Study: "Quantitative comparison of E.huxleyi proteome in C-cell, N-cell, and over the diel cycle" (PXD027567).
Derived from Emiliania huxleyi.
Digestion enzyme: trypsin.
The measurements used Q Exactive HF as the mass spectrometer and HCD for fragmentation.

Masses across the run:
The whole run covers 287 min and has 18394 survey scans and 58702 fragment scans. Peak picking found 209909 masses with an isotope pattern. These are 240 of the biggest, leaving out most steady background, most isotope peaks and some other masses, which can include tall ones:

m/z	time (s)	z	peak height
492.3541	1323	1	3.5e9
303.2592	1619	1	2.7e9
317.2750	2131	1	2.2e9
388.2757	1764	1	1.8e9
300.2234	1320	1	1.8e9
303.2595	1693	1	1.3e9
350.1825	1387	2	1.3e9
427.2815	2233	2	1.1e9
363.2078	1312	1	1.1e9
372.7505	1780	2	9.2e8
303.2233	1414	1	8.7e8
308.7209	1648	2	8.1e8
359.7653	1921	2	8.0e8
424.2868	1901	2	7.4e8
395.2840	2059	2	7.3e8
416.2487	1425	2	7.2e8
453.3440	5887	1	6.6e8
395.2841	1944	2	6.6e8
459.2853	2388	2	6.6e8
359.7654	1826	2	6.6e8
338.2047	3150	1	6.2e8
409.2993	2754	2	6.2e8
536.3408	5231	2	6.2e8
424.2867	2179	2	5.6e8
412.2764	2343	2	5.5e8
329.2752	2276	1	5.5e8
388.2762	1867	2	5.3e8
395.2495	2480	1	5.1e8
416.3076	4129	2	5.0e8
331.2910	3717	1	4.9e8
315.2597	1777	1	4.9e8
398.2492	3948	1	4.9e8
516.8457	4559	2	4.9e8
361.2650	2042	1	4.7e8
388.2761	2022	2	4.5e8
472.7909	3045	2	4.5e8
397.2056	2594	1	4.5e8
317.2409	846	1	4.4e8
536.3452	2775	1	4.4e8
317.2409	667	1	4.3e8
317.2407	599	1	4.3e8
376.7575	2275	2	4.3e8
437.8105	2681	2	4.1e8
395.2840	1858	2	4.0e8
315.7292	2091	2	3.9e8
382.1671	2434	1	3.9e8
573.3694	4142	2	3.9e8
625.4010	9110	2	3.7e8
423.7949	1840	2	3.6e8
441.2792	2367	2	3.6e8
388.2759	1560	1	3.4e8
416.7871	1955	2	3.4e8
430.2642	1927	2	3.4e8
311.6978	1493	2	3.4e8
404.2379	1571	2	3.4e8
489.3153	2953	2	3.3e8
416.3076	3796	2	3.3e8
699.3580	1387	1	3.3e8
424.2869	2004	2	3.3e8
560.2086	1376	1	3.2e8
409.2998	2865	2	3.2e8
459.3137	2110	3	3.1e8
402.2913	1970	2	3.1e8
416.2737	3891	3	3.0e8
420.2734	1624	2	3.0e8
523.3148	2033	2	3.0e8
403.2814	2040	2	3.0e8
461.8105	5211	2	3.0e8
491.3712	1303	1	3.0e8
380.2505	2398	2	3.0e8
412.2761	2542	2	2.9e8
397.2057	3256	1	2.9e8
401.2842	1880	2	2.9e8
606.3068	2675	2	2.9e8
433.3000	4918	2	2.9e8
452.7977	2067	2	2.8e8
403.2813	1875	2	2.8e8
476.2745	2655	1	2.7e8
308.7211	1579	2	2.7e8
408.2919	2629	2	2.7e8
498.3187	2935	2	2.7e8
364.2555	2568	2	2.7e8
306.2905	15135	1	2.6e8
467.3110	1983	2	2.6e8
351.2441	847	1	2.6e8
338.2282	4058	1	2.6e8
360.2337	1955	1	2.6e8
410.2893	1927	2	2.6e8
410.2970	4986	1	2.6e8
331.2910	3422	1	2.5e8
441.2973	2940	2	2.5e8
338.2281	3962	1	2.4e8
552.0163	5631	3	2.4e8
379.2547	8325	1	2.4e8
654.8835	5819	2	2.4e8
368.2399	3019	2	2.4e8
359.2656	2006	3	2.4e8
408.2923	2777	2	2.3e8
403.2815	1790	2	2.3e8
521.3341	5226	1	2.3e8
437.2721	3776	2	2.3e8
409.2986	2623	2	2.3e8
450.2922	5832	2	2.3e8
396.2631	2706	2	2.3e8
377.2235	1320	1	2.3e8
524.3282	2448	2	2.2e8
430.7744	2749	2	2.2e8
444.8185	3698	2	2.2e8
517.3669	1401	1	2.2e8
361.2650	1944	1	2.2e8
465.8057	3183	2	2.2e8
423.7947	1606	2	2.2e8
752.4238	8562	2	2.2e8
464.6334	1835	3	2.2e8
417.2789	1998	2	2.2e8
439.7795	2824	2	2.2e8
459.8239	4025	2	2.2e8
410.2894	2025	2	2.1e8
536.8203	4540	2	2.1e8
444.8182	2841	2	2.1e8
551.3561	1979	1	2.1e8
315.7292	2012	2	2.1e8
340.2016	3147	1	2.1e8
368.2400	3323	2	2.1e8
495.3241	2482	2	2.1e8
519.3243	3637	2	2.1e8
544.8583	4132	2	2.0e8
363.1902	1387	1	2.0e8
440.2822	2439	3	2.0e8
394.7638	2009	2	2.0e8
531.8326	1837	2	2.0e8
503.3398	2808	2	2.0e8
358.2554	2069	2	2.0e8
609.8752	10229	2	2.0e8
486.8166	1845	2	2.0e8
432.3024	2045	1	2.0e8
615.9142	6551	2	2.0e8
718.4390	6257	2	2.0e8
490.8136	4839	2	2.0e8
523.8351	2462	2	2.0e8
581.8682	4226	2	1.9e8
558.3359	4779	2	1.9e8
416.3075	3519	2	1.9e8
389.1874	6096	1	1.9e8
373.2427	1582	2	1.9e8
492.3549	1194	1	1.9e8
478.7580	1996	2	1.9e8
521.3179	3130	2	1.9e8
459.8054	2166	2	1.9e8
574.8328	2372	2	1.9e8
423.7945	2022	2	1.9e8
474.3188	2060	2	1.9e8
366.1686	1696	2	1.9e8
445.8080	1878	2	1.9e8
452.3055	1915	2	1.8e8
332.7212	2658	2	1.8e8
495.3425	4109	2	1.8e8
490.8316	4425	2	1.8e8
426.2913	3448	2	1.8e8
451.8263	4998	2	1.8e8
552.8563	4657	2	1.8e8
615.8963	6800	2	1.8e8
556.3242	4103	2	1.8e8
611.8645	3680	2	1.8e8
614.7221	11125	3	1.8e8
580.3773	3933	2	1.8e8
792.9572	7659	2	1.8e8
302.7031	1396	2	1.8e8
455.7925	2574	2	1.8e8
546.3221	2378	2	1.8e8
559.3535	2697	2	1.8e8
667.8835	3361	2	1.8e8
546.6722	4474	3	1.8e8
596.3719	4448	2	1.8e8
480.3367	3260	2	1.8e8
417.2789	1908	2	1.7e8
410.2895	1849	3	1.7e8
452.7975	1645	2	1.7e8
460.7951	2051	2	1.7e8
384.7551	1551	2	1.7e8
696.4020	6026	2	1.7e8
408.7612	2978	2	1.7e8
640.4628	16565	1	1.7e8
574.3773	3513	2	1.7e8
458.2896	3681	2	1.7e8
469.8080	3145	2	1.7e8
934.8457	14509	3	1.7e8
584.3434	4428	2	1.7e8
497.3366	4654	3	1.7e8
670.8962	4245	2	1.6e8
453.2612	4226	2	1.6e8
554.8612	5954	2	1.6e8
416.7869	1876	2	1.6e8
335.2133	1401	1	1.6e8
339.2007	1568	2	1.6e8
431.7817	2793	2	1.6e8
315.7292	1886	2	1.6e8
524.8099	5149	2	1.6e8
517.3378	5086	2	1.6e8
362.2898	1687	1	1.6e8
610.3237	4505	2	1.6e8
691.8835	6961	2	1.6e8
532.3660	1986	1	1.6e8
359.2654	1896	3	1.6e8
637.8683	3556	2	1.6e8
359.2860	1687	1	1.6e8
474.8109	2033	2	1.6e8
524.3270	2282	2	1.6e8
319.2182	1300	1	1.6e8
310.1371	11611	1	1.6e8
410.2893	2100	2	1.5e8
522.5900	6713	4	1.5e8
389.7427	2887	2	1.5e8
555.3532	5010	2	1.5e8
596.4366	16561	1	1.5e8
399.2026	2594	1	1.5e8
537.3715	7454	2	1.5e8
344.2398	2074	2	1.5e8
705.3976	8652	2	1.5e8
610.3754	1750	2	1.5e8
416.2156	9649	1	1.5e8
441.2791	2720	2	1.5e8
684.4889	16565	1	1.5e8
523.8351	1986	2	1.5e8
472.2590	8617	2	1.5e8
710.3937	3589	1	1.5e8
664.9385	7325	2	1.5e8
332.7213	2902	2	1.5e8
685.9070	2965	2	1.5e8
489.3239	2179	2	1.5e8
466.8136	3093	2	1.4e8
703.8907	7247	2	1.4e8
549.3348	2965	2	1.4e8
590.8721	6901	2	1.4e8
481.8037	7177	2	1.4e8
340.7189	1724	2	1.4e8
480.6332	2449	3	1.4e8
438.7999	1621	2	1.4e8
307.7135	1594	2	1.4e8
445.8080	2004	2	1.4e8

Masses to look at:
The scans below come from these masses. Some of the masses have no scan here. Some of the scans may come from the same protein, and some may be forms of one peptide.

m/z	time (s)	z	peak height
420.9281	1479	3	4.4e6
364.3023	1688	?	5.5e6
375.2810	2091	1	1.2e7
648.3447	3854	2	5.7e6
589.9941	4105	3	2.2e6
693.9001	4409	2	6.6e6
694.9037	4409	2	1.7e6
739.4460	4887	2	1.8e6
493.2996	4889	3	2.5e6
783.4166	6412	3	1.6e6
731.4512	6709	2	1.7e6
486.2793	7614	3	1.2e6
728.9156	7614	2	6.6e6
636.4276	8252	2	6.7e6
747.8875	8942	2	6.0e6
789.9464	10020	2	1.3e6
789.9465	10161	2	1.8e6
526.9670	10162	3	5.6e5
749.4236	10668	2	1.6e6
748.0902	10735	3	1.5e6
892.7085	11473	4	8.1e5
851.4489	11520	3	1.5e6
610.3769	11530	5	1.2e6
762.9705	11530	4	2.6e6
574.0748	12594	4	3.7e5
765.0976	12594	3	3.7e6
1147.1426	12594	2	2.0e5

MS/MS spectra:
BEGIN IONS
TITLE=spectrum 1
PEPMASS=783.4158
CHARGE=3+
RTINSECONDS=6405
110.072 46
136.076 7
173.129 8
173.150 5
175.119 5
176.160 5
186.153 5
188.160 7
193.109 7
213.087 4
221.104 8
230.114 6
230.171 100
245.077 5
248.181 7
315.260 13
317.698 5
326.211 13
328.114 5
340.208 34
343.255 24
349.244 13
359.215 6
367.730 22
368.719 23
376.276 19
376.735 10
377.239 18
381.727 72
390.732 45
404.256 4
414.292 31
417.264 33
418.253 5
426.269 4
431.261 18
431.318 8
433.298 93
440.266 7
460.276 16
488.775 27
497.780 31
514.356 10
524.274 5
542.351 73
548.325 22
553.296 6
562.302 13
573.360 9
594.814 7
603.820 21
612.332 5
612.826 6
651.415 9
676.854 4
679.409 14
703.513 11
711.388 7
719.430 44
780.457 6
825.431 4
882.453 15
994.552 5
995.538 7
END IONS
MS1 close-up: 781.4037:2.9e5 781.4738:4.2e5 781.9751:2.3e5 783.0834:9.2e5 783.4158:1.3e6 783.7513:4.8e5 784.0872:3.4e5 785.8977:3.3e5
Top candidate: [TMT6plex]-IAQHTVDETQLGNYDGK[TMT6plex] via the M+1 peak
Confidence in the match: 95%
Source protein: Succinate-semialdehyde dehydrogenase [NAD(P)] (EMIHUDRAFT_432606, R1DVE7)
Peak labels: 376.276 is y1 +K[TMT6plex], 433.298 is y2 +G, 548.325 is y3 +D, 711.388 is y4 +Y, 825.431 is y5 +N, 882.453 is y6 +G, 995.538 is y7 +L, 343.255 is b1 +[TMT6plex]-I, 414.292 is b2 +A, 542.351 is b3 +Q, 679.409 is b4 +H, 340.208 is b4^2+, 780.457 is b5 +T, 390.732 is b5^2+, 440.266 is b6^2+ +V, 994.552 is b7 +D, 497.780 is b7^2+, 562.302 is b8^2+ +E, 612.826 is b9^2+ +T, 676.854 is b10^2+ +Q, 381.727 is b5-18^2+, 431.261 is b6-18^2+, 488.775 is b7-18^2+, 553.296 is b8-18^2+, 603.820 is b9-18^2+, 315.260 is a1, 514.356 is a3, 651.415 is a4, 230.114 is internal TQ, 245.077 is internal DE, 110.072 is H immonium, 136.076 is Y immonium, 230.171 is intact tag

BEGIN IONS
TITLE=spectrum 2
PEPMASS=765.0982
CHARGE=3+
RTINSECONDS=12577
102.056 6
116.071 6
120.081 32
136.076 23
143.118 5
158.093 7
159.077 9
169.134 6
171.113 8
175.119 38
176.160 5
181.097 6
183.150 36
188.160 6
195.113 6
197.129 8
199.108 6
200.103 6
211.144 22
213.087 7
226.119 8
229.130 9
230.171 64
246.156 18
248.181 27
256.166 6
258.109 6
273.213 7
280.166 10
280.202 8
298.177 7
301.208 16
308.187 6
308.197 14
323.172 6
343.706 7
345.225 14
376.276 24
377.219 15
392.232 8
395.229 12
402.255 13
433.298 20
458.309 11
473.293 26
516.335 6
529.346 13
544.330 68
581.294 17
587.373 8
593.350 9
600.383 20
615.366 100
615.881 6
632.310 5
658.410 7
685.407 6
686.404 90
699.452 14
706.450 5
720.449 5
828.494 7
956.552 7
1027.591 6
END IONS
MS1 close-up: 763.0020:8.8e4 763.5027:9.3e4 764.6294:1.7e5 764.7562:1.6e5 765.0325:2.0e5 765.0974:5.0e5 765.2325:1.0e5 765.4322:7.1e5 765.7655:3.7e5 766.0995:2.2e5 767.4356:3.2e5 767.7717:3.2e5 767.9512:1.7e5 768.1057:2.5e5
Top candidate: [TMT6plex]-ATAAAAPPLSADAQEVAALVAR
Confidence in the match: 99%
Source protein: Succinate-semialdehyde dehydrogenase [NAD(P)] (EMIHUDRAFT_432606, R1DVE7)
Peak labels: 175.119 is y1 +R, 246.156 is y2 +A, 345.225 is y3 +V, 458.309 is y4 +L, 529.346 is y5 +A, 600.383 is y6 +A, 699.452 is y7 +V, 828.494 is y8 +E, 956.552 is y9 +Q, 1027.591 is y10 +A, 301.208 is b1 +[TMT6plex]-A, 402.255 is b2 +T, 473.293 is b3 +A, 544.330 is b4 +A, 615.366 is b5 +A, 686.404 is b6 +A, 158.093 is y1-17, 229.130 is y2-17, 273.213 is a1, 516.335 is a4, 587.373 is a5, 658.410 is a6, 143.118 is internal VA-28, 159.077 is internal SA, 171.113 is internal VA, 183.150 is internal PL-28, 195.113 is internal PP, 200.103 is internal AQ, 211.144 is internal PL, 256.166 is internal AAL, 258.109 is internal QE, 280.166 is internal PLS-18, 298.177 is internal PLS, 308.197 is internal PPL, 395.229 is internal PPLS, 581.294 is internal PPLSAD, 102.056 is E immonium, 230.171 is intact tag

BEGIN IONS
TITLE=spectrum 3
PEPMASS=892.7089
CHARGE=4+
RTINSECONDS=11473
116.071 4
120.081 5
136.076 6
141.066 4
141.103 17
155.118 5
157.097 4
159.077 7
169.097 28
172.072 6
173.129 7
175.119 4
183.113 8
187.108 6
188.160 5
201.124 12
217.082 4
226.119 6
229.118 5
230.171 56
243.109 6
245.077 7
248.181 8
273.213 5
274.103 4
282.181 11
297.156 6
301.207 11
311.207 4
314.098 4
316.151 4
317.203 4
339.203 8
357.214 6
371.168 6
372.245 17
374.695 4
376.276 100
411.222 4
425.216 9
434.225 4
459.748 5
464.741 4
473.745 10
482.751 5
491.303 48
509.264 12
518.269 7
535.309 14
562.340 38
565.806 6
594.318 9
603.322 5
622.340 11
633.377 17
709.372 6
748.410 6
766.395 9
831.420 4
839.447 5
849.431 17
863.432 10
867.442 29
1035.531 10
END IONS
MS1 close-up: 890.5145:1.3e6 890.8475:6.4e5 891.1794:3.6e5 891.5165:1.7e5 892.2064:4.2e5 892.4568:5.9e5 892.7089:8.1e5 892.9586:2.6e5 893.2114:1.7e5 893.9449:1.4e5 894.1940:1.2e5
Top candidate: [TMT6plex]-AAYSSGTPALGVGAGNAVVTVDESADLDDAADK[TMT6plex] via the M+2 peak
Confidence in the match: 90%
Source protein: Succinate-semialdehyde dehydrogenase [NAD(P)] (EMIHUDRAFT_432606, R1DVE7)
Peak labels: 376.276 is y1 +K[TMT6plex], 491.303 is y2 +D, 562.340 is y3 +A, 633.377 is y4 +A, 748.410 is y5 +D, 863.432 is y6 +D, 301.207 is b1 +[TMT6plex]-A, 372.245 is b2 +A, 535.309 is b3 +Y, 622.340 is b4 +S, 709.372 is b5 +S, 766.395 is b6 +G, 867.442 is b7 +T, 1035.531 is b9 +PA, 849.431 is b7-18, 273.213 is a1, 839.447 is a7, 141.066 is internal GT-18, 141.103 is internal PA-28, 157.097 is internal GV, 159.077 is internal GT, 169.097 is internal PA, 172.072 is internal GN, 173.129 is internal VT-28, 183.113 is internal VT-18, 201.124 is internal VT, 217.082 is internal ES, 229.118 is internal DL, 243.109 is internal AGN, 245.077 is internal DE, 274.103 is internal SAD, 282.181 is internal PAL, 316.151 is internal TVD, 339.203 is internal PALG, 136.076 is Y immonium, 230.171 is intact tag

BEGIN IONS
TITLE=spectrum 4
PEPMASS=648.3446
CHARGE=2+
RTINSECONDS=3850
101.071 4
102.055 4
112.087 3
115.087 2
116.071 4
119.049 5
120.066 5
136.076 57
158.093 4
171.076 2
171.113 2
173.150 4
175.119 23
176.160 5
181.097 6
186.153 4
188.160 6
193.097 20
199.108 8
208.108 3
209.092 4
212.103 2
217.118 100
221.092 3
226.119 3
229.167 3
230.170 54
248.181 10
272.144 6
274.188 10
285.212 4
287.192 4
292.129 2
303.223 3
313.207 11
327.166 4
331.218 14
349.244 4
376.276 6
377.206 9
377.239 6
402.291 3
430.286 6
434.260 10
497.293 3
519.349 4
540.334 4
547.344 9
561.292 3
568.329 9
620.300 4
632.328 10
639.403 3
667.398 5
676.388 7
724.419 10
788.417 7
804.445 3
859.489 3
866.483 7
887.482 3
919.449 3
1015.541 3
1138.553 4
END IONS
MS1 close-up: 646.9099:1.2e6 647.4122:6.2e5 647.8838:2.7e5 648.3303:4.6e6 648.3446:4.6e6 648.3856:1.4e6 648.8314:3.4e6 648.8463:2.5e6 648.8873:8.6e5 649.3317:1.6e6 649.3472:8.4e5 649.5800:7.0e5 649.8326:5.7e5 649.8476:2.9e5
Top candidate: [TMT6plex]-FGIEQTSER
Confidence in the match: 90%
Source protein: Succinate-semialdehyde dehydrogenase [NAD(P)] (EMIHUDRAFT_432606, R1DVE7)
Peak labels: 175.119 is y1 +R, 620.300 is y5, 919.449 is y8 +GIE, 377.239 is b1 +[TMT6plex]-F, 434.260 is b2 +G, 547.344 is b3 +I, 676.388 is b4 +E, 804.445 is b5 +Q, 158.093 is y1-17, 887.482 is b6-18, 349.244 is a1, 519.349 is a3, 101.071 is Q immonium, 102.055 is E immonium, 112.087 is R-17 immonium, 230.170 is intact tag

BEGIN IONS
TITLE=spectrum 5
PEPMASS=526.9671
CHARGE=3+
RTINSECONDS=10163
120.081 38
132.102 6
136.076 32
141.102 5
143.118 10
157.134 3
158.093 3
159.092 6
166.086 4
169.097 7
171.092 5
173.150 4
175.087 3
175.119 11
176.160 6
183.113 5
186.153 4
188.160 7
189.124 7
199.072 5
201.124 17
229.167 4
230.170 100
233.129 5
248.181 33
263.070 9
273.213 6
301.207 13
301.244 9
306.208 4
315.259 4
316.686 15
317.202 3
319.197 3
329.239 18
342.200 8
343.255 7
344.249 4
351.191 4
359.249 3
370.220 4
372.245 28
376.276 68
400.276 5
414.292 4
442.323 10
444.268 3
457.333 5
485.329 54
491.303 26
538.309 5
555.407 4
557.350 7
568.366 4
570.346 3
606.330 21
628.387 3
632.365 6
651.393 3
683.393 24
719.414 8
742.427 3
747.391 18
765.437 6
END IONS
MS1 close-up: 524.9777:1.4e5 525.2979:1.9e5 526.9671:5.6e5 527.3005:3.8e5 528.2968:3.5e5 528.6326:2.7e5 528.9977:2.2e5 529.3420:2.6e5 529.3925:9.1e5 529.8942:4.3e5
Top candidate: [TMT6plex]-AALM[Oxidation]DIIDDK[TMT6plex]
Confidence in the match: 99%
Source protein: Succinate-semialdehyde dehydrogenase [NAD(P)] (EMIHUDRAFT_432606, R1DVE7)
Peak labels: 376.276 is y1 +K[TMT6plex], 491.303 is y2 +D, 606.330 is y3 +D, 719.414 is y4 +I, 301.207 is b1 +[TMT6plex]-A, 372.245 is b2 +A, 485.329 is b3 +L, 632.365 is b4 +M[Oxidation], 747.391 is b5 +D, 359.249 is y1-17, 568.366 is b4-64, 683.393 is b5-64, 273.213 is a1, 344.249 is a2, 457.333 is a3, 342.200 is internal DII, 230.170 is intact tag

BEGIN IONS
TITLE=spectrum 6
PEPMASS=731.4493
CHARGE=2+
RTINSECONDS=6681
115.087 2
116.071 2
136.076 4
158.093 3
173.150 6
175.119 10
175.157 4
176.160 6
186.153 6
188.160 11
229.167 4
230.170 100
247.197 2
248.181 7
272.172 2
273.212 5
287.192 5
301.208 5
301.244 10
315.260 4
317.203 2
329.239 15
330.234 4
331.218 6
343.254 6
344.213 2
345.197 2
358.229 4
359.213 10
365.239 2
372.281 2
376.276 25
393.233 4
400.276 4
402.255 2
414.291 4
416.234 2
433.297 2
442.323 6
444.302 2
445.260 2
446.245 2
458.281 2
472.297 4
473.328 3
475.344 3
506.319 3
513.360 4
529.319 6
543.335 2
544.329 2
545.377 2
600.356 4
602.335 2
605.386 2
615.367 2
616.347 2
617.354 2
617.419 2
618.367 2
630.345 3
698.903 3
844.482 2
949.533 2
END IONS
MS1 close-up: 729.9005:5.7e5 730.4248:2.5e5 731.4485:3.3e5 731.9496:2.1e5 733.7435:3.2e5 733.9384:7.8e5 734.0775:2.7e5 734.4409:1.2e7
Top candidate: [TMT6plex]-VLATGGGAMVK[TMT6plex]
Confidence in the match: 99%
Source protein: Succinate-semialdehyde dehydrogenase [NAD(P)] (EMIHUDRAFT_432606, R1DVE7)
Peak labels: 376.276 is y1 +K[TMT6plex], 475.344 is y2 +V, 949.533 is y8, 329.239 is b1 +[TMT6plex]-V, 442.323 is b2 +L, 513.360 is b3 +A, 359.213 is y5-17^2+, 416.234 is y7-17^2+, 301.244 is a1, 230.170 is intact tag

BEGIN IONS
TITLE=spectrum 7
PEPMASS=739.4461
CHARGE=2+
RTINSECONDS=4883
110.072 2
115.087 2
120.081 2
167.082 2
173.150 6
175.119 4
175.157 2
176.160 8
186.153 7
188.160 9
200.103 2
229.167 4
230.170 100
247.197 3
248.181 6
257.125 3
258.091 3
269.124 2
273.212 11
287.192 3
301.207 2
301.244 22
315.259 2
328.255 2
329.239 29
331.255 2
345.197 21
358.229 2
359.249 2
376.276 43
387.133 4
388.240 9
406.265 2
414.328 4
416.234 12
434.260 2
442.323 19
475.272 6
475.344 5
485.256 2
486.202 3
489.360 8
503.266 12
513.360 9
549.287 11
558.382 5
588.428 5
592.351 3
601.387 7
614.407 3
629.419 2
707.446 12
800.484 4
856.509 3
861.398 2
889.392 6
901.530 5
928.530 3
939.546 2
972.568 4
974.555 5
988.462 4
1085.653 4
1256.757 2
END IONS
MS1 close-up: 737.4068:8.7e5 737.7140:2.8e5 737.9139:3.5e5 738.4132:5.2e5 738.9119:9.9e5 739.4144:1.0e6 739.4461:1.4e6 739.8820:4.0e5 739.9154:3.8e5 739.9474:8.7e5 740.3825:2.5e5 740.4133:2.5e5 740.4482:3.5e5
Relative to scan 6, this peptide measures about 15.99 Da heavier. Recurring here: scan 6's b1, b2, b3, y1 and y2.
Top candidate: [TMT6plex]-VLATGGGAM[Oxidation]VK[TMT6plex]
Confidence in the match: 99%
Source protein: Succinate-semialdehyde dehydrogenase [NAD(P)] (EMIHUDRAFT_432606, R1DVE7)
Peak labels: 376.276 is y1 +K[TMT6plex], 475.344 is y2 +V, 329.239 is b1 +[TMT6plex]-V, 442.323 is b2 +L, 513.360 is b3 +A, 614.407 is b4 +T, 856.509 is b8, 359.249 is y1-17, 558.382 is y3-64, 629.419 is y4-64, 800.484 is y7-64, 901.530 is y8-64, 972.568 is y9-64, 1085.653 is y10-64, 939.546 is b9-64, 301.244 is a1, 414.328 is a2, 707.446 is precursor-64^2+, 230.170 is intact tag
Likely interfering peptide: [TMT6plex]-DASPC[Carbamidomethyl]EVIK[TMT6plex] [z=2] - 416.234 is b2, 489.360 is y2, 503.266 is b3, 588.428 is y3, 889.392 is b6, 974.555 is y6, 988.462 is b7

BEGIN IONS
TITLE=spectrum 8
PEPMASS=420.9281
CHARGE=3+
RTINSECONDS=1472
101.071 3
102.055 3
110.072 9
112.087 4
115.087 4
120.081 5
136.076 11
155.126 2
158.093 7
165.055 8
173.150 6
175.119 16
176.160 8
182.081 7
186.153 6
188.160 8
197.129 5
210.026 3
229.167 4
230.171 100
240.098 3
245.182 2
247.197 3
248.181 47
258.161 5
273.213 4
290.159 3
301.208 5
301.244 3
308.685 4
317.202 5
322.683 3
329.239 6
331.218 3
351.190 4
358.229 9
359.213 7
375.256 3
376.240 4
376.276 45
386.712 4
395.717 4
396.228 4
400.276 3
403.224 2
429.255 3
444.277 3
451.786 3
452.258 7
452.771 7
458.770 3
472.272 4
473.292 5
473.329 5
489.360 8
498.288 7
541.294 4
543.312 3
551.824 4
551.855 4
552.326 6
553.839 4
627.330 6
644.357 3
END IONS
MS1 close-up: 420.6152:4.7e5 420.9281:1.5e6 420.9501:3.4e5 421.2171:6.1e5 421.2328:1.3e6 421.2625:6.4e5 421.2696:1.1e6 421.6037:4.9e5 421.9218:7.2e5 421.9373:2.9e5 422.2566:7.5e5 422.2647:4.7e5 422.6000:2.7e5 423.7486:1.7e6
Top candidate: [TMT6plex]-AAGSQGAIK[TMT6plex]
Confidence in the match: 55%
Source protein: UBC core domain-containing protein (EMIHUDRAFT_468596, R1D185), if the peptide is right
Peak labels: 376.276 is y1 +K[TMT6plex], 489.360 is y2 +I, 245.182 is y2^2+, 301.208 is b1 +[TMT6plex]-A, 644.357 is b5, 472.272 is y8-17^2+, 498.288 is b4-18, 627.330 is b5-17, 273.213 is a1, 101.071 is Q immonium, 230.171 is intact tag

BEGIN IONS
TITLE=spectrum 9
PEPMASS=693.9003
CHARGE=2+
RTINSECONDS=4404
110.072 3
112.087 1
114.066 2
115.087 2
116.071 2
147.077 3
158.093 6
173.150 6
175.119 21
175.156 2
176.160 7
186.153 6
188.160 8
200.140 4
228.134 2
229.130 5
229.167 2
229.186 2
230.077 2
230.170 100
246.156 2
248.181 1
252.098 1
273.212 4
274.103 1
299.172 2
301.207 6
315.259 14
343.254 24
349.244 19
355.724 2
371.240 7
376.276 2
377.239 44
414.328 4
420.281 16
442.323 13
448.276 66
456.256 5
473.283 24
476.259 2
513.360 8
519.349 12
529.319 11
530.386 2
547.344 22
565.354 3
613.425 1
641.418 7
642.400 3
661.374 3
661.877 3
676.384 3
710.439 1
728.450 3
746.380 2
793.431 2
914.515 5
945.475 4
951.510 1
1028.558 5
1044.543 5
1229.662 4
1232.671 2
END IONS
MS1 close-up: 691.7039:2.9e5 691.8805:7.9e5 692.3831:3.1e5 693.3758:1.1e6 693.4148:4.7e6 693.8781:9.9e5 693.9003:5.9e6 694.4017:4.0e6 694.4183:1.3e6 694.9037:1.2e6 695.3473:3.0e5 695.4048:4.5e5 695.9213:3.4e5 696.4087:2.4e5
Top candidate: [TMT6plex]-LVAQSADNIAR
Confidence in the match: 99%
Source protein: Succinate-semialdehyde dehydrogenase [NAD(P)] (EMIHUDRAFT_432606, R1DVE7)
Peak labels: 175.119 is y1 +R, 246.156 is y2 +A, 473.283 is y4 +NI, 746.380 is y7 +SAD, 945.475 is y9 +AQ, 1044.543 is y10 +V, 343.254 is b1 +[TMT6plex]-L, 442.323 is b2 +V, 513.360 is b3 +A, 641.418 is b4 +Q, 728.450 is b5 +S, 914.515 is b7 +AD, 1028.558 is b8 +N, 158.093 is y1-17, 229.130 is y2-17, 456.256 is y4-17, 710.439 is b5-18, 315.259 is a1, 414.328 is a2, 613.425 is a4, 274.103 is internal SAD, 299.172 is internal VAQ, 112.087 is R-17 immonium, 230.170 is intact tag

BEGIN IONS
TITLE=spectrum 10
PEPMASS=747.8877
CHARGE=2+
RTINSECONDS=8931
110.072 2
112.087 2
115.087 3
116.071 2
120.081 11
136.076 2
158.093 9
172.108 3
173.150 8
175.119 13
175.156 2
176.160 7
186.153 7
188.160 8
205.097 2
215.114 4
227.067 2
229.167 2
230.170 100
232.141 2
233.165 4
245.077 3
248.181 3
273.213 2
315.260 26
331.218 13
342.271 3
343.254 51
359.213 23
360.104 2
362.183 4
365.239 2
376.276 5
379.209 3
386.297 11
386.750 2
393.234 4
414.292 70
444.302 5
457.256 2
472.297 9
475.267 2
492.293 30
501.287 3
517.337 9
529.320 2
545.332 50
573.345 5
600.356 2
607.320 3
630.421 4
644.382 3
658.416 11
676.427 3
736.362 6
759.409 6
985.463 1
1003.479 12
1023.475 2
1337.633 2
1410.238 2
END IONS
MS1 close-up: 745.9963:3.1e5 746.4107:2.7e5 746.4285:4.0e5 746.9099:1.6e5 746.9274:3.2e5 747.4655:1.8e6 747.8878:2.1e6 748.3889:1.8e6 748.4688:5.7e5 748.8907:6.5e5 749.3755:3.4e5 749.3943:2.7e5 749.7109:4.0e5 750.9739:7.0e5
Top candidate: [TMT6plex]-ELTADEDLFGR
Confidence in the match: 99%
Source protein: Succinate-semialdehyde dehydrogenase [NAD(P)] (EMIHUDRAFT_432606, R1DVE7)
Peak labels: 175.119 is y1 +R, 232.141 is y2 +G, 379.209 is y3 +F, 492.293 is y4 +L, 607.320 is y5 +D, 736.362 is y6 +E, 1023.475 is y9 +TAD, 359.213 is b1 +[TMT6plex]-E, 472.297 is b2 +L, 573.345 is b3 +T, 644.382 is b4 +A, 759.409 is b5 +D, 1003.479 is b7 +ED, 158.093 is y1-17, 215.114 is y2-17, 362.183 is y3-17, 475.267 is y4-17, 985.463 is b7-18, 331.218 is a1, 444.302 is a2, 360.104 is internal DED, 112.087 is R-17 immonium, 120.081 is F immonium, 230.170 is intact tag

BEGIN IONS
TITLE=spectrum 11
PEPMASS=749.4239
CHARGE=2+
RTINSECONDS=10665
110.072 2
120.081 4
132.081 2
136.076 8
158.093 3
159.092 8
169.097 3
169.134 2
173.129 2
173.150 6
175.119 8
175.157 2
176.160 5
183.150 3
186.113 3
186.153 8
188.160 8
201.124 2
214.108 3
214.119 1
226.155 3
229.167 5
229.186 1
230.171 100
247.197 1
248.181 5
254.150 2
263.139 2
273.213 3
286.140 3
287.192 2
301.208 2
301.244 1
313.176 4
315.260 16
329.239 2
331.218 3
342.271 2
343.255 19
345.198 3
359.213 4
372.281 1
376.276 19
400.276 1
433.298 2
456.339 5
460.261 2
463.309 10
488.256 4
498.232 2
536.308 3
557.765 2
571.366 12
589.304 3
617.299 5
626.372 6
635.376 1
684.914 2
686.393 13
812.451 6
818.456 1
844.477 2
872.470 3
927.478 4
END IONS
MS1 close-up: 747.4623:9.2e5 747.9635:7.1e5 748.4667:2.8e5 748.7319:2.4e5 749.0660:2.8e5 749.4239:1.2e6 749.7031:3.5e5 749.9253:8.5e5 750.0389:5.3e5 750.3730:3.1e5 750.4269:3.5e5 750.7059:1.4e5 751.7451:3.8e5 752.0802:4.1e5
Top candidate: [TMT6plex]-ILDDWYSK[TMT6plex]
Confidence in the match: 99%
Source protein: Cytochrome b5 heme-binding domain-containing protein (EMIHUDRAFT_426038, R1BX93)
Peak labels: 376.276 is y1 +K[TMT6plex], 463.309 is y2 +S, 626.372 is y3 +Y, 812.451 is y4 +W, 927.478 is y5 +D, 343.255 is b1 +[TMT6plex]-I, 456.339 is b2 +L, 571.366 is b3 +D, 686.393 is b4 +D, 872.470 is b5 +W, 315.260 is a1, 844.477 is a5, 136.076 is Y immonium, 159.092 is W immonium, 230.171 is intact tag

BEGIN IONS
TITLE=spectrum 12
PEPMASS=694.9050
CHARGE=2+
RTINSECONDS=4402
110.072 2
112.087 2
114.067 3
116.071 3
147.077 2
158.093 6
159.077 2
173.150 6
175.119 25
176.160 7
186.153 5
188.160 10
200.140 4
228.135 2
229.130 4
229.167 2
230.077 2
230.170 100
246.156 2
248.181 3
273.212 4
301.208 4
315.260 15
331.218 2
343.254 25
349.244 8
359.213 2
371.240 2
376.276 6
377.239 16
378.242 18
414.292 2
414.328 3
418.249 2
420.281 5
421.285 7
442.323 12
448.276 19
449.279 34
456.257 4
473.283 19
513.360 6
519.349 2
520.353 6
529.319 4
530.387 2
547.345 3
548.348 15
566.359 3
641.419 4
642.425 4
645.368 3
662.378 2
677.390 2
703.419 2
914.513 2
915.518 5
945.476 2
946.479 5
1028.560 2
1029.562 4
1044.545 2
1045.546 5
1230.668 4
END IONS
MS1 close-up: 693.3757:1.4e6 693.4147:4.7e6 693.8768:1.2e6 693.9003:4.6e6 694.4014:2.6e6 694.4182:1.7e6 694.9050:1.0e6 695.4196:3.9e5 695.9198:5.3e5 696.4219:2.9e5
Top candidate: [TMT6plex]-LVAQSADNIAR via the M+2 peak
Confidence in the match: 99%
Source protein: Succinate-semialdehyde dehydrogenase [NAD(P)] (EMIHUDRAFT_432606, R1DVE7)
Peak labels: 175.119 is y1 +R, 246.156 is y2 +A, 473.283 is y4 +NI, 945.476 is y9, 1044.545 is y10 +V, 343.254 is b1 +[TMT6plex]-L, 442.323 is b2 +V, 513.360 is b3 +A, 641.419 is b4 +Q, 914.513 is b7 +SAD, 1028.560 is b8 +N, 158.093 is y1-17, 229.130 is y2-17, 456.257 is y4-17, 315.260 is a1, 414.328 is a2, 112.087 is R-17 immonium, 230.170 is intact tag, 642.425 is b4 M+1, 915.518 is b7 M+1, 946.479 is y9 M+1, 1029.562 is b8 M+1, 1045.546 is y10 M+1

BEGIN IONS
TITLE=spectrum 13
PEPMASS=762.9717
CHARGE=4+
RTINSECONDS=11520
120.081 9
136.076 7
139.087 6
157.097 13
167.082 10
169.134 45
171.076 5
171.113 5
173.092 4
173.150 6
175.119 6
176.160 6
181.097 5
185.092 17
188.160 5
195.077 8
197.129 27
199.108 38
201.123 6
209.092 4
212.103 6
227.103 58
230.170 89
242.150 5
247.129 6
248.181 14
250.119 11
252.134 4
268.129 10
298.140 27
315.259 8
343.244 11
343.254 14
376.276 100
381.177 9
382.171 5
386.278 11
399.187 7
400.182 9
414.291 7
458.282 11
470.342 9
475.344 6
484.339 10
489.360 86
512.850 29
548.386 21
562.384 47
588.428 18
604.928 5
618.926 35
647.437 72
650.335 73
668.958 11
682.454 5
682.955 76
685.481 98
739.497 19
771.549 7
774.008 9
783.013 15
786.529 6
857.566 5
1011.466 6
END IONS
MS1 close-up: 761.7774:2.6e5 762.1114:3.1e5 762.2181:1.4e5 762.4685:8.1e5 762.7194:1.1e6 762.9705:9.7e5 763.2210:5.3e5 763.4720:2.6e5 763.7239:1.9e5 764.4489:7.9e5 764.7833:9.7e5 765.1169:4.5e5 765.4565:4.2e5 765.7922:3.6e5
Top candidate: [TMT6plex]-IAK[TMT6plex]PVGVIGALSPSTNPEATPVIK[TMT6plex] via the M+2 peak
Confidence in the match: 99%
Source protein: Succinate-semialdehyde dehydrogenase [NAD(P)] (EMIHUDRAFT_432606, R1DVE7)
Peak labels: 376.276 is y1 +K[TMT6plex], 489.360 is y2 +I, 588.428 is y3 +V, 685.481 is y4 +P, 343.244 is y4^2+, 786.529 is y5 +T, 857.566 is y6 +A, 343.254 is b1 +[TMT6plex]-I, 414.291 is b2 +A, 771.549 is b3 +K[TMT6plex], 386.278 is b3^2+, 484.339 is b5^2+ +PV, 512.850 is b6^2+ +G, 562.384 is b7^2+ +V, 618.926 is b8^2+ +I, 647.437 is b9^2+ +G, 682.955 is b10^2+ +A, 739.497 is b11^2+ +L, 783.013 is b12^2+ +S, 774.008 is b12-18^2+, 315.259 is a1, 157.097 is internal VG, 167.082 is internal SP-18, 169.134 is internal PV-28, 171.113 is internal IG, 173.092 is internal AT, 181.097 is internal TP-18, 185.092 is internal SP, 197.129 is internal PV, 199.108 is internal TP, 201.123 is internal LS, 209.092 is internal PE-18, 212.103 is internal NP, 227.103 is internal PE, 242.150 is internal IGA, 298.140 is internal PEA, 399.187 is internal PEAT, 400.182 is internal PSTN, 230.170 is intact tag

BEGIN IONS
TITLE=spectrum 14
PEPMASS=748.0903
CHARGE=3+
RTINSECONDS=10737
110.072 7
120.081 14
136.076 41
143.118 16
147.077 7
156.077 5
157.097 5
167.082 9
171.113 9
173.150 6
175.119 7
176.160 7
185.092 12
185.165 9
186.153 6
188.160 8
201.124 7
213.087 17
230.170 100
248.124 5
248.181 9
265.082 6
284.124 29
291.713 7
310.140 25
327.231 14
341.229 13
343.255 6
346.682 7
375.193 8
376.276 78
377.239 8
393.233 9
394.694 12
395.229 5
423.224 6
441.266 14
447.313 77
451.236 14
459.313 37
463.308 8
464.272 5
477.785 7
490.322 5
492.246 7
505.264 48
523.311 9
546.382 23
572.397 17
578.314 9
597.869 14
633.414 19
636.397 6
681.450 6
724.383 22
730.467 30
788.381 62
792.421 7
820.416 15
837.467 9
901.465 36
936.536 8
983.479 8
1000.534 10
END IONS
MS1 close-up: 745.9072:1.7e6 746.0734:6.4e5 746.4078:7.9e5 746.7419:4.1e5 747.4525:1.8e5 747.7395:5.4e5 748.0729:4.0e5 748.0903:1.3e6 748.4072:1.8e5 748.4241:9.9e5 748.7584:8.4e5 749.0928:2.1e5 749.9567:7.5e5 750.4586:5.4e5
Top candidate: [TMT6plex]-M[Oxidation]GAPADLVIGIDNPSVAK[TMT6plex]
Confidence in the match: 99%
Source protein: Succinate-semialdehyde dehydrogenase [NAD(P)] (EMIHUDRAFT_432606, R1DVE7)
Peak labels: 376.276 is y1 +K[TMT6plex], 447.313 is y2 +A, 546.382 is y3 +V, 633.414 is y4 +S, 730.467 is y5 +P, 505.264 is b3 +[TMT6plex]-M[Oxidation]GA, 788.381 is b6 +PAD, 901.465 is b7 +L, 1000.534 is b8 +V, 441.266 is b3-64, 724.383 is b6-64, 837.467 is b7-64, 936.536 is b8-64, 284.124 is internal PAD, 230.170 is intact tag

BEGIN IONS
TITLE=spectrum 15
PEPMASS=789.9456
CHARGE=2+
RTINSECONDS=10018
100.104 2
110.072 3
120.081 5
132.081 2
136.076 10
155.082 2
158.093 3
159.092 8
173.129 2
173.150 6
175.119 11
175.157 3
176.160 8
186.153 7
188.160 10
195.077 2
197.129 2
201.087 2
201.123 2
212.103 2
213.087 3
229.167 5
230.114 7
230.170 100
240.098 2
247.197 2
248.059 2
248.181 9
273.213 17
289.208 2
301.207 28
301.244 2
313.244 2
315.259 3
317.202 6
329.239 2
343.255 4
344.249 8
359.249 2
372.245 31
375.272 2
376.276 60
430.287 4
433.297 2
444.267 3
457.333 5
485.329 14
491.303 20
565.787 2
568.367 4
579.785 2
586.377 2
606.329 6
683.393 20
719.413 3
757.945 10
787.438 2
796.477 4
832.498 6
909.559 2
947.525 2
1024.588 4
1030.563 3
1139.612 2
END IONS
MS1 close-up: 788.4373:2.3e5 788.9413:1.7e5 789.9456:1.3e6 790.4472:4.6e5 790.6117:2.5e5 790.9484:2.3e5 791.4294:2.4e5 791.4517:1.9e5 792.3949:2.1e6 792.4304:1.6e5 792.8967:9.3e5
Same neutral mass as scan 5, at another charge, but 2 min earlier. The peaks in common include scan 5's b1, b2, b3, y1, y2, y3 and y4.
Top candidate: [TMT6plex]-AALM[Oxidation]DIIDDK[TMT6plex]
Confidence in the match: 99%
Source protein: Succinate-semialdehyde dehydrogenase [NAD(P)] (EMIHUDRAFT_432606, R1DVE7)
Peak labels: 376.276 is y1 +K[TMT6plex], 491.303 is y2 +D, 606.329 is y3 +D, 719.413 is y4 +I, 832.498 is y5 +I, 947.525 is y6 +D, 301.207 is b1 +[TMT6plex]-A, 372.245 is b2 +A, 485.329 is b3 +L, 359.249 is y1-17, 1030.563 is y7-64, 568.367 is b4-64, 683.393 is b5-64, 796.477 is b6-64, 909.559 is b7-64, 1024.588 is b8-64, 1139.612 is b9-64, 273.213 is a1, 344.249 is a2, 457.333 is a3, 757.945 is precursor-64^2+, 230.170 is intact tag

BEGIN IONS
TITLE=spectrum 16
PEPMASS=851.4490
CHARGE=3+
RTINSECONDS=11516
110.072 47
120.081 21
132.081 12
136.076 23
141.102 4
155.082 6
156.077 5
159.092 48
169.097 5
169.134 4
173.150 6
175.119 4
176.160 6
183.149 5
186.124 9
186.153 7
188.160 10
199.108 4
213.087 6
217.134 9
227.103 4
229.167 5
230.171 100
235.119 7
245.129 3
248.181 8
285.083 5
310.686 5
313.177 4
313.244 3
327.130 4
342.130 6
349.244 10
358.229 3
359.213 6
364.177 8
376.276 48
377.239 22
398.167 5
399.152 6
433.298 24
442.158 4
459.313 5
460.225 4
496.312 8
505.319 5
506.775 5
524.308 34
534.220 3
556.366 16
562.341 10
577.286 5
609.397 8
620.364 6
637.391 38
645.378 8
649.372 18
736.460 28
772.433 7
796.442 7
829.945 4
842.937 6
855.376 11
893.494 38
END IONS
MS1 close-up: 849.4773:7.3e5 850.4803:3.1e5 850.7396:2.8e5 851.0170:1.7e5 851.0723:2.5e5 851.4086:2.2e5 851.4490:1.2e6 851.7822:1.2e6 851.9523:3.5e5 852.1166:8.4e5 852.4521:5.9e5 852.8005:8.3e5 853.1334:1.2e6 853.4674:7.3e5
Top candidate: [TMT6plex]-FFIVPEDGYGPAHPFSGEK[TMT6plex]
Confidence in the match: 99%
Source protein: Succinate-semialdehyde dehydrogenase [NAD(P)] (EMIHUDRAFT_432606, R1DVE7)
Peak labels: 376.276 is y1 +K[TMT6plex], 505.319 is y2 +E, 562.341 is y3 +G, 649.372 is y4 +S, 796.442 is y5 +F, 893.494 is y6 +P, 377.239 is b1 +[TMT6plex]-F, 524.308 is b2 +F, 637.391 is b3 +I, 736.460 is b4 +V, 506.775 is y7-18^2+, 349.244 is a1, 496.312 is a2, 609.397 is a3, 141.102 is internal PA-28, 155.082 is internal GP, 169.097 is internal PA, 199.108 is internal PE-28, 217.134 is internal PF-28, 227.103 is internal PE, 235.119 is internal HP, 245.129 is internal PF, 342.130 is internal PED, 399.152 is internal PEDG, 110.072 is H immonium, 120.081 is F immonium, 136.076 is Y immonium, 230.171 is intact tag

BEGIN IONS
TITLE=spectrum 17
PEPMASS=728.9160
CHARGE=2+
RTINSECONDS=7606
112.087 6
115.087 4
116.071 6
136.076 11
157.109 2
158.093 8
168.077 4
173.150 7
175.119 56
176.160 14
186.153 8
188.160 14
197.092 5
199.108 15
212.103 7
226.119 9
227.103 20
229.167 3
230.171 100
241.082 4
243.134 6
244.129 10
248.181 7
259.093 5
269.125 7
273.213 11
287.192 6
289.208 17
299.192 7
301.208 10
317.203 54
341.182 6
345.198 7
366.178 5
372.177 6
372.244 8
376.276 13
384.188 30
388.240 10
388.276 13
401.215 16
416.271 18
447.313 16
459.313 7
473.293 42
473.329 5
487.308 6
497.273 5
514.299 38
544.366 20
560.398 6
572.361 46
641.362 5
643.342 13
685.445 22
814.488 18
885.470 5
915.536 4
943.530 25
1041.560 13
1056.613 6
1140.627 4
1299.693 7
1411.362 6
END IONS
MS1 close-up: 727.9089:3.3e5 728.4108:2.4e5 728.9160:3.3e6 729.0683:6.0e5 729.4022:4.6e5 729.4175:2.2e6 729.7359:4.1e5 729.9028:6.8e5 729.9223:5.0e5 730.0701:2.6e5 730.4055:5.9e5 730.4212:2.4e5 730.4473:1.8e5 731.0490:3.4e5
Top candidate: [TMT6plex]-SVGVIEELPER
Confidence in the match: 99%
Source protein: Succinate-semialdehyde dehydrogenase [NAD(P)] (EMIHUDRAFT_432606, R1DVE7)
Peak labels: 175.119 is y1 +R, 401.215 is y3 +PE, 514.299 is y4 +L, 643.342 is y5 +E, 885.470 is y7 +IE, 1041.560 is y9 +GV, 1140.627 is y10 +V, 317.203 is b1 +[TMT6plex]-S, 416.271 is b2 +V, 473.293 is b3 +G, 572.361 is b4 +V, 685.445 is b5 +I, 814.488 is b6 +E, 943.530 is b7 +E, 1056.613 is b8 +L, 157.109 is y1-18, 158.093 is y1-17, 384.188 is y3-17, 497.273 is y4-17, 289.208 is a1, 388.276 is a2, 544.366 is a4, 915.536 is a7, 199.108 is internal PE-28, 227.103 is internal PE, 241.082 is internal EE-18, 243.134 is internal IE, 259.093 is internal EE, 372.177 is internal IEE, 112.087 is R-17 immonium, 230.171 is intact tag

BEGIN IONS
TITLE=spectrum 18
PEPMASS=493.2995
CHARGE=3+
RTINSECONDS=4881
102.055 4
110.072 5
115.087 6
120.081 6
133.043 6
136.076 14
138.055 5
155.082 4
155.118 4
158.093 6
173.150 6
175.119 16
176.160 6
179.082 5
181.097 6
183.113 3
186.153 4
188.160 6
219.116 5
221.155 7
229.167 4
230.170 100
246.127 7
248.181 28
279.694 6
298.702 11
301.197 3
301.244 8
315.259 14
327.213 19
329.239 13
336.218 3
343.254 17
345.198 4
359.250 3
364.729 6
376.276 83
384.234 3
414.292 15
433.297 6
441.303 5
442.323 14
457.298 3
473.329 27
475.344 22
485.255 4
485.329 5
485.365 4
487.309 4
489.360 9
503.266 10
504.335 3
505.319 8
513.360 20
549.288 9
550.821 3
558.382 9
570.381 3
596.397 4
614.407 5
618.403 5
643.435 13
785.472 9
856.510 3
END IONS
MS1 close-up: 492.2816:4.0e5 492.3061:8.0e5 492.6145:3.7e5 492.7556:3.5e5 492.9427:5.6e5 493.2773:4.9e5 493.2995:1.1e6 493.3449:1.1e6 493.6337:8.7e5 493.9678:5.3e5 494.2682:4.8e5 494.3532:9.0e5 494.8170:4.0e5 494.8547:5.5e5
Same neutral mass as scan 7, at another charge and at about the same time. Shared peaks include scan 7's b1, b2, b3, b4, b8, y1 and y2.
Top candidate: [TMT6plex]-VLATGGGAM[Oxidation]VK[TMT6plex]
Confidence in the match: 99%
Source protein: Succinate-semialdehyde dehydrogenase [NAD(P)] (EMIHUDRAFT_432606, R1DVE7)
Peak labels: 376.276 is y1 +K[TMT6plex], 475.344 is y2 +V, 329.239 is b1 +[TMT6plex]-V, 442.323 is b2 +L, 513.360 is b3 +A, 614.407 is b4 +T, 785.472 is b7 +GGG, 856.510 is b8 +A, 359.250 is y1-17, 558.382 is y3-64, 596.397 is b4-18, 301.244 is a1, 485.365 is a3, 230.170 is intact tag

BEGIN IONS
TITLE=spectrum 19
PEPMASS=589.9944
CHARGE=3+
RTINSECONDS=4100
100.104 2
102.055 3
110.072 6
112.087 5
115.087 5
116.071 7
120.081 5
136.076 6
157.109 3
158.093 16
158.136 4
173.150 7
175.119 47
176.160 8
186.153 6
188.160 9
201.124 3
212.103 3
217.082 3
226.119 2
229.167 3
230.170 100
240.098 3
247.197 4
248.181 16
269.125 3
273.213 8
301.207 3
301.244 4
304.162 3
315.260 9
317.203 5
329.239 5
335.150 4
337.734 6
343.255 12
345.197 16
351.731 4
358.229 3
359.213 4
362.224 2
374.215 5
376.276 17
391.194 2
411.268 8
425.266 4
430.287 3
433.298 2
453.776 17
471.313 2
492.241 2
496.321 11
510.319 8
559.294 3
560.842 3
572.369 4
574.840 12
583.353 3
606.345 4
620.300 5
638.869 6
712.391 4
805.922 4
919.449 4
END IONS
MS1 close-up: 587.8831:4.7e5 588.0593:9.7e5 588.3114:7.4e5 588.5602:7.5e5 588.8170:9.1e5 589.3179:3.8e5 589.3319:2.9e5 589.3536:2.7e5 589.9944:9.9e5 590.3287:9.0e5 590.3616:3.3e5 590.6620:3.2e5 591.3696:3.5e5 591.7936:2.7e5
Compared with scan 4, this peptide measures about 472.29 Da heavier. Shared peaks include that scan's y1, y5 and y8.
Top candidate: [TMT6plex]-DK[TMT6plex]FGIEQTSER
Confidence in the match: 99%
Source protein: Succinate-semialdehyde dehydrogenase [NAD(P)] (EMIHUDRAFT_432606, R1DVE7)
Peak labels: 175.119 is y1 +R, 304.162 is y2 +E, 391.194 is y3 +S, 492.241 is y4 +T, 620.300 is y5 +Q, 919.449 is y8 +GIE, 712.391 is y10^2+ +K[TMT6plex]F, 345.197 is b1 +[TMT6plex]-D, 351.731 is b2^2+ +K[TMT6plex], 425.266 is b3^2+ +F, 453.776 is b4^2+ +G, 510.319 is b5^2+ +I, 574.840 is b6^2+ +E, 638.869 is b7^2+ +Q, 157.109 is y1-18, 158.093 is y1-17, 317.203 is a1, 102.055 is E immonium, 112.087 is R-17 immonium, 120.081 is F immonium, 230.170 is intact tag

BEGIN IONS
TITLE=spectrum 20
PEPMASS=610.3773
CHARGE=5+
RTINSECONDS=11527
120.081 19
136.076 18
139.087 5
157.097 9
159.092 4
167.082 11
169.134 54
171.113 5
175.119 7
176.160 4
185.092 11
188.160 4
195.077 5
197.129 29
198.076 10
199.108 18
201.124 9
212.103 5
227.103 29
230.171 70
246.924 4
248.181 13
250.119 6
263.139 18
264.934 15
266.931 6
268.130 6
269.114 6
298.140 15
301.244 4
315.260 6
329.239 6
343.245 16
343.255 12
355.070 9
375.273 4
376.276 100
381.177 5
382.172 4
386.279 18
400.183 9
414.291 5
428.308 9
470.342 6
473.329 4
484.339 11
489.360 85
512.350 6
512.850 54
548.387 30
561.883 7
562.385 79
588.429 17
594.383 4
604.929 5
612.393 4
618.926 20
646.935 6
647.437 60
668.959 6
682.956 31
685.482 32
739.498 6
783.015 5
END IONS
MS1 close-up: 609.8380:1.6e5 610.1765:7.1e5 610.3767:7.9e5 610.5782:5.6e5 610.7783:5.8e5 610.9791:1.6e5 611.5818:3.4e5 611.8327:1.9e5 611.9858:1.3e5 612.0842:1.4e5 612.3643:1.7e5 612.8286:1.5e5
Top candidate: [TMT6plex]-IAK[TMT6plex]PVGVIGALSPSTNPEATPVIK[TMT6plex] via the M+1 peak
Confidence in the match: 99%
Source protein: Succinate-semialdehyde dehydrogenase [NAD(P)] (EMIHUDRAFT_432606, R1DVE7)
Peak labels: 376.276 is y1 +K[TMT6plex], 489.360 is y2 +I, 588.429 is y3 +V, 685.482 is y4 +P, 343.245 is y4^2+, 343.255 is b1 +[TMT6plex]-I, 414.291 is b2 +A, 386.279 is b3^2+ +K[TMT6plex], 484.339 is b5^2+ +PV, 512.850 is b6^2+ +G, 562.385 is b7^2+ +V, 618.926 is b8^2+ +I, 647.437 is b9^2+ +G, 682.956 is b10^2+ +A, 739.498 is b11^2+ +L, 783.015 is b12^2+ +S, 315.260 is a1, 157.097 is internal VG, 167.082 is internal SP-18, 169.134 is internal PV-28, 171.113 is internal IG, 185.092 is internal SP, 197.129 is internal PV, 199.108 is internal TP, 201.124 is internal LS, 212.103 is internal NP, 227.103 is internal PE, 298.140 is internal PEA, 400.183 is internal PSTN, 230.171 is intact tag

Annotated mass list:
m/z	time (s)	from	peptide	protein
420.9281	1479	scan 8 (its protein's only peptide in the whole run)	[TMT6plex]-AAGSQGAIK[TMT6plex] (uncertain)	UBC core domain-containing protein (R1D185), if the peptide is right (rests on one peptide)
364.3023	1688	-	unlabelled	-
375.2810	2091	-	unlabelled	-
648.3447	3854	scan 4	[TMT6plex]-FGIEQTSER	Succinate-semialdehyde dehydrogenase [NAD(P)] (R1DVE7)
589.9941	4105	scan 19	[TMT6plex]-DK[TMT6plex]FGIEQTSER	Succinate-semialdehyde dehydrogenase [NAD(P)] (R1DVE7)
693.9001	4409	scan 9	[TMT6plex]-LVAQSADNIAR	Succinate-semialdehyde dehydrogenase [NAD(P)] (R1DVE7)
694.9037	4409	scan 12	[TMT6plex]-LVAQSADNIAR via the M+2 peak	Succinate-semialdehyde dehydrogenase [NAD(P)] (R1DVE7)
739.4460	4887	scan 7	[TMT6plex]-VLATGGGAM[Oxidation]VK[TMT6plex]	Succinate-semialdehyde dehydrogenase [NAD(P)] (R1DVE7)
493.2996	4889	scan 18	[TMT6plex]-VLATGGGAM[Oxidation]VK[TMT6plex]	Succinate-semialdehyde dehydrogenase [NAD(P)] (R1DVE7)
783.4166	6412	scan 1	[TMT6plex]-IAQHTVDETQLGNYDGK[TMT6plex] via the M+1 peak	Succinate-semialdehyde dehydrogenase [NAD(P)] (R1DVE7)
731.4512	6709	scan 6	[TMT6plex]-VLATGGGAMVK[TMT6plex]	Succinate-semialdehyde dehydrogenase [NAD(P)] (R1DVE7)
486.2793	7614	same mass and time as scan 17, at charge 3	[TMT6plex]-SVGVIEELPER	Succinate-semialdehyde dehydrogenase [NAD(P)] (R1DVE7)
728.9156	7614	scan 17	[TMT6plex]-SVGVIEELPER	Succinate-semialdehyde dehydrogenase [NAD(P)] (R1DVE7)
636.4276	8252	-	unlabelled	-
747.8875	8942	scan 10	[TMT6plex]-ELTADEDLFGR	Succinate-semialdehyde dehydrogenase [NAD(P)] (R1DVE7)
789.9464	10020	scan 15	[TMT6plex]-AALM[Oxidation]DIIDDK[TMT6plex]	Succinate-semialdehyde dehydrogenase [NAD(P)] (R1DVE7)
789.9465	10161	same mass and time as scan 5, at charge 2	[TMT6plex]-AALM[Oxidation]DIIDDK[TMT6plex]	Succinate-semialdehyde dehydrogenase [NAD(P)] (R1DVE7)
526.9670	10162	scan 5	[TMT6plex]-AALM[Oxidation]DIIDDK[TMT6plex]	Succinate-semialdehyde dehydrogenase [NAD(P)] (R1DVE7)
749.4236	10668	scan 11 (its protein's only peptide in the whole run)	[TMT6plex]-ILDDWYSK[TMT6plex]	Cytochrome b5 heme-binding domain-containing protein (R1BX93) (rests on one peptide)
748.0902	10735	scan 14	[TMT6plex]-M[Oxidation]GAPADLVIGIDNPSVAK[TMT6plex]	Succinate-semialdehyde dehydrogenase [NAD(P)] (R1DVE7)
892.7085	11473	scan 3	[TMT6plex]-AAYSSGTPALGVGAGNAVVTVDESADLDDAADK[TMT6plex] via the M+2 peak	Succinate-semialdehyde dehydrogenase [NAD(P)] (R1DVE7)
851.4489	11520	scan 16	[TMT6plex]-FFIVPEDGYGPAHPFSGEK[TMT6plex]	Succinate-semialdehyde dehydrogenase [NAD(P)] (R1DVE7)
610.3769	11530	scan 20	[TMT6plex]-IAK[TMT6plex]PVGVIGALSPSTNPEATPVIK[TMT6plex] via the M+1 peak	Succinate-semialdehyde dehydrogenase [NAD(P)] (R1DVE7)
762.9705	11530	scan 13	[TMT6plex]-IAK[TMT6plex]PVGVIGALSPSTNPEATPVIK[TMT6plex] via the M+2 peak	Succinate-semialdehyde dehydrogenase [NAD(P)] (R1DVE7)
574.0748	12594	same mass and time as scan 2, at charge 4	[TMT6plex]-ATAAAAPPLSADAQEVAALVAR	Succinate-semialdehyde dehydrogenase [NAD(P)] (R1DVE7)
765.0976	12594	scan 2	[TMT6plex]-ATAAAAPPLSADAQEVAALVAR	Succinate-semialdehyde dehydrogenase [NAD(P)] (R1DVE7)
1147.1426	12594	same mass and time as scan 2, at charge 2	[TMT6plex]-ATAAAAPPLSADAQEVAALVAR	Succinate-semialdehyde dehydrogenase [NAD(P)] (R1DVE7)

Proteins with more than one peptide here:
- Scans 1, 2, 3, 4, 5, 6, 7, 9, 10, 12, 13, 14, 15, 16, 17, 18, 19 and 20: 13 peptides of Succinate-semialdehyde dehydrogenase [NAD(P)] (EMIHUDRAFT_432606, R1DVE7). These scans cover residues 22-43, 79-95, 105-125, 130-153, 190-207, 218-261, 324-334, 346-364, 477-487 and 490-500 of its 509 residues.